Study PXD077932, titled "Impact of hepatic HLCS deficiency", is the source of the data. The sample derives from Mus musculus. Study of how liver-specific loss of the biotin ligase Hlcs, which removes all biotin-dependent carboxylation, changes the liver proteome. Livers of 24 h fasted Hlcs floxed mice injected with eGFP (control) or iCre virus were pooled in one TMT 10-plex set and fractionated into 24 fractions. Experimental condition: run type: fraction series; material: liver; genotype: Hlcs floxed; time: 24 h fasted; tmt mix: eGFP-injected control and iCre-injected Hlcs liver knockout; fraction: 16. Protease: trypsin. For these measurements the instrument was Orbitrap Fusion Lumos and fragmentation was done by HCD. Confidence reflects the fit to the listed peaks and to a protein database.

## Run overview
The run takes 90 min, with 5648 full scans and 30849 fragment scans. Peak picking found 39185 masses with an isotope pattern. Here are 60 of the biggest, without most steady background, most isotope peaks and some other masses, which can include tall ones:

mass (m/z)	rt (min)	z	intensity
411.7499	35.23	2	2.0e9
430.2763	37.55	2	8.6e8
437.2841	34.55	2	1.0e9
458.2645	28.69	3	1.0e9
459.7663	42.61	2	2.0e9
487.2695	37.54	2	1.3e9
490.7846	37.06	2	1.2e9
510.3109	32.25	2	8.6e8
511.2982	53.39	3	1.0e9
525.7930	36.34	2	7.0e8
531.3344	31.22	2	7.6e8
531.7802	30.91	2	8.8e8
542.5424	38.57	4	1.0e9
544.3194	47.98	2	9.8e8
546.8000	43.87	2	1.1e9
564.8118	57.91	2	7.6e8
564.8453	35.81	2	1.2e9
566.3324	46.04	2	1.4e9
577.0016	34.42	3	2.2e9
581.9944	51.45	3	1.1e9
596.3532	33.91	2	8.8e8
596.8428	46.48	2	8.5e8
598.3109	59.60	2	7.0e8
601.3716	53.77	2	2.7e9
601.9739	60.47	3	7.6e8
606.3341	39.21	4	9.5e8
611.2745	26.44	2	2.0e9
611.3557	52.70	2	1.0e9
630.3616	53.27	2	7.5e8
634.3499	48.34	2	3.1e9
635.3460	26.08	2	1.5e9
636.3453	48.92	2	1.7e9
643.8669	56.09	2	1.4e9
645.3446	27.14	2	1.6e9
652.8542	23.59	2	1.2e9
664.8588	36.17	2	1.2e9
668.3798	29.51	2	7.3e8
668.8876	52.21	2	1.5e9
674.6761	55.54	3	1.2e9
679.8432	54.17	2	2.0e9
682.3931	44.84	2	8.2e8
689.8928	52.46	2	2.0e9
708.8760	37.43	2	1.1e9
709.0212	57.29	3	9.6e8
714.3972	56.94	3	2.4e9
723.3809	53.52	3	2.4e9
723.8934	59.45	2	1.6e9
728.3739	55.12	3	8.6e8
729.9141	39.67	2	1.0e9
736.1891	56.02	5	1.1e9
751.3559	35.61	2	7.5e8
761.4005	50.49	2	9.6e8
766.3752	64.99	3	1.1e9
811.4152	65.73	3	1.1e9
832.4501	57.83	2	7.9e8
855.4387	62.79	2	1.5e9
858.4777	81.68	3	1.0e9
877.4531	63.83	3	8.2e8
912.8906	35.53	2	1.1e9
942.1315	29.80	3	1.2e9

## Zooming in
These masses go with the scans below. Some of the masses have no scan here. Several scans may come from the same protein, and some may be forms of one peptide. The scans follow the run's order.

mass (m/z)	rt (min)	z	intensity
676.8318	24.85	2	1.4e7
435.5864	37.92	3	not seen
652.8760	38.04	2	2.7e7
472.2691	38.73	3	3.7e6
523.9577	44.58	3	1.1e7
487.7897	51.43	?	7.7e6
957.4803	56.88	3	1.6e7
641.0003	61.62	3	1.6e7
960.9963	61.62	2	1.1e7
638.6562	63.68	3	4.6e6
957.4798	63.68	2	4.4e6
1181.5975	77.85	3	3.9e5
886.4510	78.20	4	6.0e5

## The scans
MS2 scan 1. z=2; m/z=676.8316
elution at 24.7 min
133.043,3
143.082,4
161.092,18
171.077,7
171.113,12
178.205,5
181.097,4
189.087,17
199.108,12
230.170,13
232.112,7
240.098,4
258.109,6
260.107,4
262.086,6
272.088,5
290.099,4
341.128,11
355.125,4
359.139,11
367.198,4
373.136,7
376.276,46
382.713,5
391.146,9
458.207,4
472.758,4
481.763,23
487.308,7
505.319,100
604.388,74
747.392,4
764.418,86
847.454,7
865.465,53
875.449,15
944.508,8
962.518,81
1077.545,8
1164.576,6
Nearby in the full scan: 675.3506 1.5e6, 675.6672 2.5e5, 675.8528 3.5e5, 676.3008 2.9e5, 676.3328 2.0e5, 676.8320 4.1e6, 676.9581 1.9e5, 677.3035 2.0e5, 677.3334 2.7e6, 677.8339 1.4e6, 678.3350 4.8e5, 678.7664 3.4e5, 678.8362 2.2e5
Fragment ions:
m/z 376.276: y1
m/z 505.319: y2
m/z 604.388: y3
m/z 764.418: y4
m/z 865.465: y5
m/z 962.518: y6
m/z 481.763: y6++
m/z 1077.545: y7
m/z 1164.576: y8
m/z 189.087: b2
m/z 391.146: b4
m/z 487.308: y2-H2O
m/z 747.392: y4-NH3
m/z 847.454: y5-H2O
m/z 944.508: y6-H2O
m/z 472.758: y6-H2O++
m/z 171.077: b2-H2O
m/z 258.109: b3-H2O
m/z 373.136: b4-H2O
m/z 161.092: a2
m/z 171.113: int(PT-CO)
m/z 181.097: int(PT-H2O)
m/z 199.108: int(PT)
m/z 232.112: int(C(cam)V-CO)
m/z 260.107: int(C(cam)V)
m/z 262.086: int(TC(cam))
m/z 272.088: int(SSD-H2O)
m/z 290.099: int(SSD)
m/z 341.128: int(PTC(cam)-H2O)
m/z 359.139: int(PTC(cam))
m/z 458.207: int(PTC(cam)V)
m/z 133.043: imm(C(cam))
m/z 230.170: tag ion
Best match: TSSDPTC(cam)VEK(tmt)
Confidence in the match: 99%
From: Exportin-1 (Xpo1, Q6P5F9)

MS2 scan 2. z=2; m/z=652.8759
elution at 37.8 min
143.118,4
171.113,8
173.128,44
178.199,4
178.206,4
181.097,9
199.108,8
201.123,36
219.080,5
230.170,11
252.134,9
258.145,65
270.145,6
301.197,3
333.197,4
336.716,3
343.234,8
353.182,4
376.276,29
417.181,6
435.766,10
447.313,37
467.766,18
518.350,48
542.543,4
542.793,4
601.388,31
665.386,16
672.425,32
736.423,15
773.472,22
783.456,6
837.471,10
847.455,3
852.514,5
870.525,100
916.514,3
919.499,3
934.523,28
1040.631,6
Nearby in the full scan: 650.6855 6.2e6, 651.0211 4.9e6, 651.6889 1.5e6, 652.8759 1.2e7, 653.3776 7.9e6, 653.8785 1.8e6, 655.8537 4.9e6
Fragment ions:
m/z 376.276: y1
m/z 447.313: y2
m/z 518.350: y3
m/z 665.386: y4
m/z 736.423: y5
m/z 837.471: y6
m/z 934.523: y7
m/z 467.766: y7++
m/z 201.123: b2
m/z 258.145: b3
m/z 601.388: y4-CH4SO
m/z 672.425: y5-CH4SO
m/z 773.472: y6-CH4SO
m/z 870.525: y7-CH4SO
m/z 916.514: y7-H2O
m/z 435.766: y7-CH4SO++
m/z 1040.631: y9-CH4SO
m/z 173.128: a2
m/z 143.118: int(GL-CO)
m/z 171.113: int(GL)
m/z 181.097: int(PT-H2O)
m/z 199.108: int(PT)
m/z 219.080: int(AM(ox))
m/z 252.134: int(PTA-H2O)
m/z 270.145: int(PTA)
m/z 417.181: int(PTAM(ox))
m/z 230.170: tag ion
Best match: TVGLPTAM(ox)AAK(tmt)
Confidence in the match: 99%
From: Alpha-aminoadipic semialdehyde synthase, mitochondrial (Aass, Q99K67)

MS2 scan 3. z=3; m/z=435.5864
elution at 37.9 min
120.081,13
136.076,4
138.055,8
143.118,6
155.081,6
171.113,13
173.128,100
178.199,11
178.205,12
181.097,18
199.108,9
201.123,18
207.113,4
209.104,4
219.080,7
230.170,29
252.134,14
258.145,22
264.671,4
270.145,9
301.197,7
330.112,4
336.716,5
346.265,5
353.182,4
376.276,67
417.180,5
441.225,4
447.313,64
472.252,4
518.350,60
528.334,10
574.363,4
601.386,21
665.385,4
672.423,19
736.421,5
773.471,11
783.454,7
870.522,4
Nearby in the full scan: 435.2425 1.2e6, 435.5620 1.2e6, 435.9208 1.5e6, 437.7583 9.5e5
Same neutral mass as scan 2, in a different charge state and at about the same time. The peaks in common include scan 2's b2, b3, y1, y2, y3, y4 and y5.
Fragment ions:
m/z 376.276: y1
m/z 447.313: y2
m/z 518.350: y3
m/z 665.385: y4
m/z 736.421: y5
m/z 201.123: b2
m/z 258.145: b3
m/z 601.386: y4-CH4SO
m/z 672.423: y5-CH4SO
m/z 773.471: y6-CH4SO
m/z 870.522: y7-CH4SO
m/z 173.128: a2
m/z 143.118: int(GL-CO)
m/z 171.113: int(GL)
m/z 181.097: int(PT-H2O)
m/z 199.108: int(PT)
m/z 219.080: int(AM(ox))
m/z 252.134: int(PTA-H2O)
m/z 270.145: int(PTA)
m/z 417.180: int(PTAM(ox))
m/z 230.170: tag ion
Best match: TVGLPTAM(ox)AAK(tmt)
Confidence in the match: 99%
From: Alpha-aminoadipic semialdehyde synthase, mitochondrial (Aass, Q99K67)

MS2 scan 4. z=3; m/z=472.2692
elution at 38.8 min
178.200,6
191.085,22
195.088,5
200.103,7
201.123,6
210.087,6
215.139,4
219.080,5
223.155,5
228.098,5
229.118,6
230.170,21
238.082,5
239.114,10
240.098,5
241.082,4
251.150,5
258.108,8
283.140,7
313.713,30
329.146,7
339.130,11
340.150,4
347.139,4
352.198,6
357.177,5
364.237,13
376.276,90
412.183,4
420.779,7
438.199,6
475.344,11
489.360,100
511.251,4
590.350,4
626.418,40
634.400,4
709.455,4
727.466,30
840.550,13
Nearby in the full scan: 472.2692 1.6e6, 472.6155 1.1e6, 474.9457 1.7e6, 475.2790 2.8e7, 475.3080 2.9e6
Fragment ions:
m/z 376.276: y1
m/z 489.360: y2
m/z 626.418: y3
m/z 313.713: y3++
m/z 727.466: y4
m/z 364.237: y4++
m/z 840.550: y5
m/z 420.779: y5++
m/z 219.080: b2
m/z 347.139: b3
m/z 709.455: y4-H2O
m/z 590.350: y8-NH3++
m/z 283.140: b3-CH4SO
m/z 412.183: b4-CH4SO
m/z 511.251: b5-CH4SO
m/z 191.085: a2
m/z 200.103: int(AQ)
m/z 201.123: int(EV-CO)
m/z 215.139: int(LT)
m/z 223.155: int(HL-CO)
m/z 229.118: int(EV)
m/z 239.114: int(TH)
m/z 240.098: int(QE-H2O)
m/z 251.150: int(HL)
m/z 258.108: int(QE)
m/z 329.146: int(AQE)
m/z 352.198: int(LTH)
m/z 357.177: int(QEV)
m/z 230.170: tag ion
Best match: M(ox)AQEVLTHLK(tmt)
Confidence in the match: 99%
From: Exportin-1 (Xpo1, Q6P5F9)

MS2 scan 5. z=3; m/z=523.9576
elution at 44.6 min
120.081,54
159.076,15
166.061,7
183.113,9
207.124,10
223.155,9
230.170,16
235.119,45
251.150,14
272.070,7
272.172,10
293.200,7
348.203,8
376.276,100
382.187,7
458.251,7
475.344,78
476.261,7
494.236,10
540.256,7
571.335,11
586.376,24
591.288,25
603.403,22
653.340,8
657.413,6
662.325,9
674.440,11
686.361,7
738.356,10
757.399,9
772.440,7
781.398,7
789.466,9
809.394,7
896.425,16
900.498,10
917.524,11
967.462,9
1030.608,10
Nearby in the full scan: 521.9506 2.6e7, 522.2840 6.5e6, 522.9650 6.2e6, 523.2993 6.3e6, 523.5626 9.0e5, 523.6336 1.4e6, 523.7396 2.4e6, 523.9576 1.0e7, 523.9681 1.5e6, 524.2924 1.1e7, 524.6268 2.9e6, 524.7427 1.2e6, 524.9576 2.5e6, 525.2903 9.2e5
Fragment ions:
m/z 376.276: y1
m/z 475.344: y2
m/z 603.403: y3
m/z 674.440: y4
m/z 789.466: y5
m/z 917.524: y6
m/z 1030.608: y7
m/z 159.076: b2
m/z 540.256: b5
m/z 653.340: b6
m/z 781.398: b7
m/z 896.425: b8
m/z 967.462: b9
m/z 586.376: y3-NH3
m/z 657.413: y4-NH3
m/z 772.440: y5-NH3
m/z 900.498: y6-NH3
m/z 207.124: int(PH-CO)
m/z 223.155: int(HL-CO)
m/z 235.119: int(PH)
m/z 251.150: int(HL)
m/z 348.203: int(PHL)
m/z 382.187: int(FPH)
m/z 476.261: int(PHLQ)
m/z 494.236: int(HLQD)
m/z 591.288: int(PHLQD)
m/z 662.325: int(PHLQDA)
m/z 120.081: imm(F)
m/z 230.170: tag ion
Best match: SAFPHLQDAQVK(tmt)
Confidence in the match: 99%
From: Exportin-1 (Xpo1, Q6P5F9)

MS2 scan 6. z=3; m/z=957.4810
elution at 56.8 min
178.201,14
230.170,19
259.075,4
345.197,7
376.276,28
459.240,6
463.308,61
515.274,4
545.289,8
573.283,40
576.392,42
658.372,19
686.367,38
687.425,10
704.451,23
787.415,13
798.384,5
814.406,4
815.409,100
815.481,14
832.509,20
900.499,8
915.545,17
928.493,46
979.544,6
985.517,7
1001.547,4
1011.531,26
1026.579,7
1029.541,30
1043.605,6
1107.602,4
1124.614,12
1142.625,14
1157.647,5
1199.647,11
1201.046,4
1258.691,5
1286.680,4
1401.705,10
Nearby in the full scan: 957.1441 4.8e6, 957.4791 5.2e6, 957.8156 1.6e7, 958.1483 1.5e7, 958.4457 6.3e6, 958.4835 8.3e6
Fragment ions:
m/z 376.276: y1
m/z 463.308: y2
m/z 576.392: y3
m/z 704.451: y4
m/z 832.509: y5
m/z 979.544: y6
m/z 1107.602: y7
m/z 345.197: b1
m/z 459.240: b2
m/z 573.283: b3
m/z 686.367: b4
m/z 815.409: b5
m/z 928.493: b6
m/z 1029.541: b7
m/z 1142.625: b8
m/z 1199.647: b9
m/z 1286.680: b10
m/z 1401.705: b11
m/z 687.425: y4-NH3
m/z 815.481: y5-NH3
m/z 915.545: y6-CH4SO
m/z 1043.605: y7-CH4SO
m/z 1157.647: y8-CH4SO
m/z 798.384: b5-NH3
m/z 1011.531: b7-H2O
m/z 1124.614: b8-H2O
m/z 545.289: a3
m/z 658.372: a4
m/z 787.415: a5
m/z 900.499: a6
m/z 1001.547: a7
m/z 1258.691: a10
m/z 230.170: tag ion
Best match: (tmt)-DNNIEITLGSDM(ox)TNQM(ox)QQLSK(tmt)
Confidence in the match: 99%
From: Alpha-aminoadipic semialdehyde synthase, mitochondrial (Aass, Q99K67)

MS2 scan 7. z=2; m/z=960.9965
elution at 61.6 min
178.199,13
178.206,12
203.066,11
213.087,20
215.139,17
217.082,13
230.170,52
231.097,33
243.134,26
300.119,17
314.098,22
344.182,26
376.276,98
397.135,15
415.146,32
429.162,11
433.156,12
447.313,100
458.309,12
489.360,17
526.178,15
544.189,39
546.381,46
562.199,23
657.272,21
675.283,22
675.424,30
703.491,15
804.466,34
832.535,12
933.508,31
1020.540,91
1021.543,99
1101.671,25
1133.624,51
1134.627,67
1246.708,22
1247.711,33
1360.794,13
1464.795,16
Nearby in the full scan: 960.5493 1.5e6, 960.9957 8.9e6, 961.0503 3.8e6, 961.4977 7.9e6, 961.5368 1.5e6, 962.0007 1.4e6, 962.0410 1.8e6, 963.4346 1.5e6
Fragment ions:
m/z 376.276: y1
m/z 447.313: y2
m/z 546.381: y3
m/z 675.424: y4
m/z 804.466: y5
m/z 933.508: y6
m/z 1020.540: y7
m/z 1133.624: y8
m/z 1246.708: y9
m/z 203.066: b2
m/z 433.156: b4
m/z 562.199: b5
m/z 675.283: b6
m/z 314.098: b3-H2O
m/z 415.146: b4-H2O
m/z 544.189: b5-H2O
m/z 657.272: b6-H2O
m/z 213.087: int(ET-H2O)
m/z 215.139: int(EL-CO)
m/z 217.082: int(SE)
m/z 231.097: int(ET)
m/z 243.134: int(EL)
m/z 344.182: int(TEL)
m/z 230.170: tag ion
m/z 1021.543: y7 isotope
m/z 1134.627: y8 isotope
m/z 1247.711: y9 isotope
Best match: DSETELLLSEEEVAK(tmt)
Confidence in the match: 99%
From: Phosphopantothenate--cysteine ligase (Ppcs, Q8VDG5)

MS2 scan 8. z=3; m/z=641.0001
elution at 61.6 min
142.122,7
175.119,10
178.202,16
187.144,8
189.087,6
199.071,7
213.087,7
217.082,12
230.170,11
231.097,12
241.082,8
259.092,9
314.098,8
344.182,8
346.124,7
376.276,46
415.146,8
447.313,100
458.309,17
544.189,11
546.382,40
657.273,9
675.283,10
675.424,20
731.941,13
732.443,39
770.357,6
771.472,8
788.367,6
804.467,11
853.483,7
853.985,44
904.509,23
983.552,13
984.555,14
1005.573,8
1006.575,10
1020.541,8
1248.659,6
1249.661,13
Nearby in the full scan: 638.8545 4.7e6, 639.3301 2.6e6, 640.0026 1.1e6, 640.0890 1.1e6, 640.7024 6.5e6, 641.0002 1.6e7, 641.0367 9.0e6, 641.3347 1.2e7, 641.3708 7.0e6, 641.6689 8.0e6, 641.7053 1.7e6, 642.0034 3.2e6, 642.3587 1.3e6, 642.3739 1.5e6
Same neutral mass as scan 7, in a different charge state and at about the same time. Recurring here: that scan's b6, y1, y2, y3, y4, y5 and y7.
Fragment ions:
m/z 376.276: y1
m/z 447.313: y2
m/z 546.382: y3
m/z 675.424: y4
m/z 804.467: y5
m/z 1020.541: y7
m/z 675.283: b6
m/z 788.367: b7
m/z 314.098: b3-H2O
m/z 415.146: b4-H2O
m/z 544.189: b5-H2O
m/z 657.273: b6-H2O
m/z 770.357: b7-H2O
m/z 189.087: int(SE-CO)
m/z 199.071: int(SE-H2O)
m/z 213.087: int(ET-H2O)
m/z 217.082: int(SE)
m/z 231.097: int(ET)
m/z 241.082: int(EE-H2O)
m/z 259.092: int(EE)
m/z 344.182: int(TEL)
m/z 346.124: int(SEE)
m/z 230.170: tag ion
Best match: DSETELLLSEEEVAK(tmt)
Confidence in the match: 99%
From: Phosphopantothenate--cysteine ligase (Ppcs, Q8VDG5)

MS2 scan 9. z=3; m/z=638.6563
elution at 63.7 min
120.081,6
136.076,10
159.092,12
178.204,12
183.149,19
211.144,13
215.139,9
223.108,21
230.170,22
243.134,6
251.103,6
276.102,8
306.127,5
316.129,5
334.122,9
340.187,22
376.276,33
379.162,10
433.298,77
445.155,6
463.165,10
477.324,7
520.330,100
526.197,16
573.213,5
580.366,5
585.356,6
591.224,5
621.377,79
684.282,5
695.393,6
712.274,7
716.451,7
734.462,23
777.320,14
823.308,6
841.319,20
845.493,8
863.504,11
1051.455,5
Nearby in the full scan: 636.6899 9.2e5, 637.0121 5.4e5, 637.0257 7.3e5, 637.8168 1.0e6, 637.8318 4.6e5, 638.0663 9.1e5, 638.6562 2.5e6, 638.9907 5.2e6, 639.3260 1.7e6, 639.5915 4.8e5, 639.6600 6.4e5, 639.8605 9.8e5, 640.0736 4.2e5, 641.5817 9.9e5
Fragment ions:
m/z 376.276: y1
m/z 433.298: y2
m/z 520.330: y3
m/z 621.377: y4
m/z 734.462: y5
m/z 863.504: y6
m/z 251.103: b2
m/z 379.162: b3
m/z 526.197: b4
m/z 712.274: b5
m/z 841.319: b6
m/z 1051.455: b8
m/z 716.451: y5-H2O
m/z 845.493: y6-H2O
m/z 777.320: b6-CH4SO
m/z 823.308: b6-H2O
m/z 223.108: a2
m/z 684.282: a5
m/z 183.149: int(PL-CO)
m/z 211.144: int(PL)
m/z 215.139: int(LT)
m/z 243.134: int(LE)
m/z 276.102: int(QM(ox))
m/z 306.127: int(M(ox)W-CO)
m/z 316.129: int(WE)
m/z 334.122: int(M(ox)W)
m/z 340.187: int(EPL)
m/z 445.155: int(M(ox)WE-H2O)
m/z 463.165: int(M(ox)WE)
m/z 591.224: int(QM(ox)WE)
m/z 136.076: imm(Y)
m/z 159.092: imm(W)
m/z 230.170: tag ion
Best match: SYQM(ox)WEPLELTSGK(tmt)
Confidence in the match: 99%
From: Arylamine N-acetyltransferase 2 (Nat2, P50295) (or a close relative)

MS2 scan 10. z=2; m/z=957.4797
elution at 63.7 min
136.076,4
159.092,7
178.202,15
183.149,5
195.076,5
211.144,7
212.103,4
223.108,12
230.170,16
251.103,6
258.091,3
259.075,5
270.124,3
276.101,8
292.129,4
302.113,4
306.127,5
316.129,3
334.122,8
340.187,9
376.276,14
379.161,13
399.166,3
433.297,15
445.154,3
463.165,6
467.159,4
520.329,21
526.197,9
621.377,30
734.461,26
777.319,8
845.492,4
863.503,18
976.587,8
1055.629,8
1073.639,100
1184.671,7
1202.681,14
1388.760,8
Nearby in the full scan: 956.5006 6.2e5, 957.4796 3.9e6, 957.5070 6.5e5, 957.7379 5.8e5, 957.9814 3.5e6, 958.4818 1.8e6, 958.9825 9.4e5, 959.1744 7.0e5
Same neutral mass as scan 9, in a different charge state and at about the same time. Recurring here: that scan's b3, b4, y1, y2, y3, y4, y5 and y6.
Fragment ions:
m/z 376.276: y1
m/z 433.297: y2
m/z 520.329: y3
m/z 621.377: y4
m/z 734.461: y5
m/z 863.503: y6
m/z 976.587: y7
m/z 1073.639: y8
m/z 1202.681: y9
m/z 1388.760: y10
m/z 251.103: b2
m/z 379.161: b3
m/z 526.197: b4
m/z 845.492: y6-H2O
m/z 1055.629: y8-H2O
m/z 1184.671: y9-H2O
m/z 777.319: b6-CH4SO
m/z 223.108: a2
m/z 183.149: int(PL-CO)
m/z 211.144: int(PL)
m/z 276.101: int(QM(ox))
m/z 292.129: int(YQ)
m/z 306.127: int(M(ox)W-CO)
m/z 316.129: int(WE)
m/z 334.122: int(M(ox)W)
m/z 340.187: int(EPL)
m/z 445.154: int(M(ox)WE-H2O)
m/z 463.165: int(M(ox)WE)
m/z 136.076: imm(Y)
m/z 159.092: imm(W)
m/z 230.170: tag ion
Best match: SYQM(ox)WEPLELTSGK(tmt)
Confidence in the match: 99%
From: Arylamine N-acetyltransferase 2 (Nat2, P50295) (or a close relative)

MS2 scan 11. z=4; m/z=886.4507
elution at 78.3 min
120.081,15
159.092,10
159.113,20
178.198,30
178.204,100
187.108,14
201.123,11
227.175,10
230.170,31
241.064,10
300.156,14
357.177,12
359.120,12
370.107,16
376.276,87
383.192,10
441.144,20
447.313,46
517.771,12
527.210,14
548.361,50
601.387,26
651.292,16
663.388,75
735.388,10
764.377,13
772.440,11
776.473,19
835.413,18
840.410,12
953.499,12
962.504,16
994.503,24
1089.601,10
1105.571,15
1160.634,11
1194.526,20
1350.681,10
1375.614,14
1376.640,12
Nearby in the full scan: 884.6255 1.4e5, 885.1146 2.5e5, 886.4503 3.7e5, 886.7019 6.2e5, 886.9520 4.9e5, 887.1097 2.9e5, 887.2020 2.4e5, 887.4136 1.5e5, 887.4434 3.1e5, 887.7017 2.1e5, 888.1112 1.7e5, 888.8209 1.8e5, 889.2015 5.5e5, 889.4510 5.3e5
Fragment ions:
m/z 376.276: y1
m/z 447.313: y2
m/z 548.361: y3
m/z 663.388: y4
m/z 776.473: y5
m/z 994.503: y16++
m/z 962.504: y25+++
m/z 187.108: b2
m/z 1089.601: y8-CH4SO
m/z 1160.634: y9-CH4SO
m/z 527.210: b6-H2O
m/z 840.410: b9-H2O
m/z 953.499: b10-H2O
m/z 159.113: a2
m/z 201.123: int(TV)
m/z 300.156: int(IGE)
m/z 357.177: int(DAGI)
m/z 359.120: int(DDAG)
m/z 383.192: int(GLDP)
m/z 651.292: int(PGLDHM)
m/z 230.170: tag ion
Best match: SVDDAGITVIGELGLDPGLDHMLAM(ox)ETIDTAK(tmt)
Confidence in the match: 45%
Competing matches: SVDDAGITVIGELGLDPGLDHM(ox)LAMETIDTAK(tmt), probability 25%; SVDDAGITVIGELGLDP(ox)GLDHMLAMETIDTAK(tmt), probability 15%
From: Alpha-aminoadipic semialdehyde synthase, mitochondrial (Aass, Q99K67)

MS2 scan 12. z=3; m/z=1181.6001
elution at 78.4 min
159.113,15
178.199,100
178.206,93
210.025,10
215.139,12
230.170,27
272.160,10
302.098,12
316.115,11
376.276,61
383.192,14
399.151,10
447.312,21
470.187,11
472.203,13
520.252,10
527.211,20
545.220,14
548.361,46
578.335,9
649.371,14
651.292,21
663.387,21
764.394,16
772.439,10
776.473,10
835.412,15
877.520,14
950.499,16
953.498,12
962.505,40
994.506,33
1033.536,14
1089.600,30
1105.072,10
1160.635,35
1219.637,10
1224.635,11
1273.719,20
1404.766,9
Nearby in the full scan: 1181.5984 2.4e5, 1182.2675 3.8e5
Fragment ions:
m/z 376.276: y1
m/z 447.312: y2
m/z 548.361: y3
m/z 663.387: y4
m/z 776.473: y5
m/z 877.520: y6
m/z 1224.635: y9
m/z 994.506: y16++
m/z 545.220: b6
m/z 1089.600: y8-CH4SO
m/z 1160.635: y9-CH4SO
m/z 1273.719: y10-CH4SO
m/z 1404.766: y11-CH4SO
m/z 962.505: y16-CH4SO++
m/z 399.151: b4-H2O
m/z 470.187: b5-H2O
m/z 527.211: b6-H2O
m/z 953.498: b10-H2O
m/z 159.113: a2
m/z 272.160: int(GIT)
m/z 302.098: int(DDA)
m/z 383.192: int(GLDP)
m/z 520.252: int(PGLDH)
m/z 651.292: int(PGLDHM)
m/z 230.170: tag ion
Best match: SVDDAGITVIGELGLDPGLDHMLAM(ox)ETIDTAK(tmt)
Confidence in the match: 90%
From: Alpha-aminoadipic semialdehyde synthase, mitochondrial (Aass, Q99K67)

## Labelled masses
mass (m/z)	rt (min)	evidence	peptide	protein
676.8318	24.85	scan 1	TSSDPTC(cam)VEK(tmt)	Xpo1
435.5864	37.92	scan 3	TVGLPTAM(ox)AAK(tmt)	Aass
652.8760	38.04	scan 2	TVGLPTAM(ox)AAK(tmt)	Aass
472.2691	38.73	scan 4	M(ox)AQEVLTHLK(tmt)	Xpo1
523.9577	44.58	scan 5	SAFPHLQDAQVK(tmt)	Xpo1
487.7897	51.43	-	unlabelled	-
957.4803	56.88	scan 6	(tmt)-DNNIEITLGSDM(ox)TNQM(ox)QQLSK(tmt)	Aass
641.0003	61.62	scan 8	DSETELLLSEEEVAK(tmt)	Ppcs
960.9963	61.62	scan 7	DSETELLLSEEEVAK(tmt)	Ppcs
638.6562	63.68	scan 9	SYQM(ox)WEPLELTSGK(tmt)	Nat2 (or a close relative)
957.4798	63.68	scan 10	SYQM(ox)WEPLELTSGK(tmt)	Nat2 (or a close relative)
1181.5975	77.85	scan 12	SVDDAGITVIGELGLDPGLDHMLAM(ox)ETIDTAK(tmt)	Aass
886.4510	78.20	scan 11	SVDDAGITVIGELGLDPGLDHMLAM(ox)ETIDTAK(tmt) (site uncertain)	Aass

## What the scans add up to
- Scans 1, 4 and 5: 3 peptides of Exportin-1 (Xpo1, Q6P5F9). These scans cover residues 45-54, 113-122 and 984-995 of its 1071 residues.
- Scans 2, 3, 6, 11 and 12: 3 peptides of Alpha-aminoadipic semialdehyde synthase, mitochondrial (Aass, Q99K67). These scans cover residues 502-522, 589-620 and 873-883 of its 926 residues.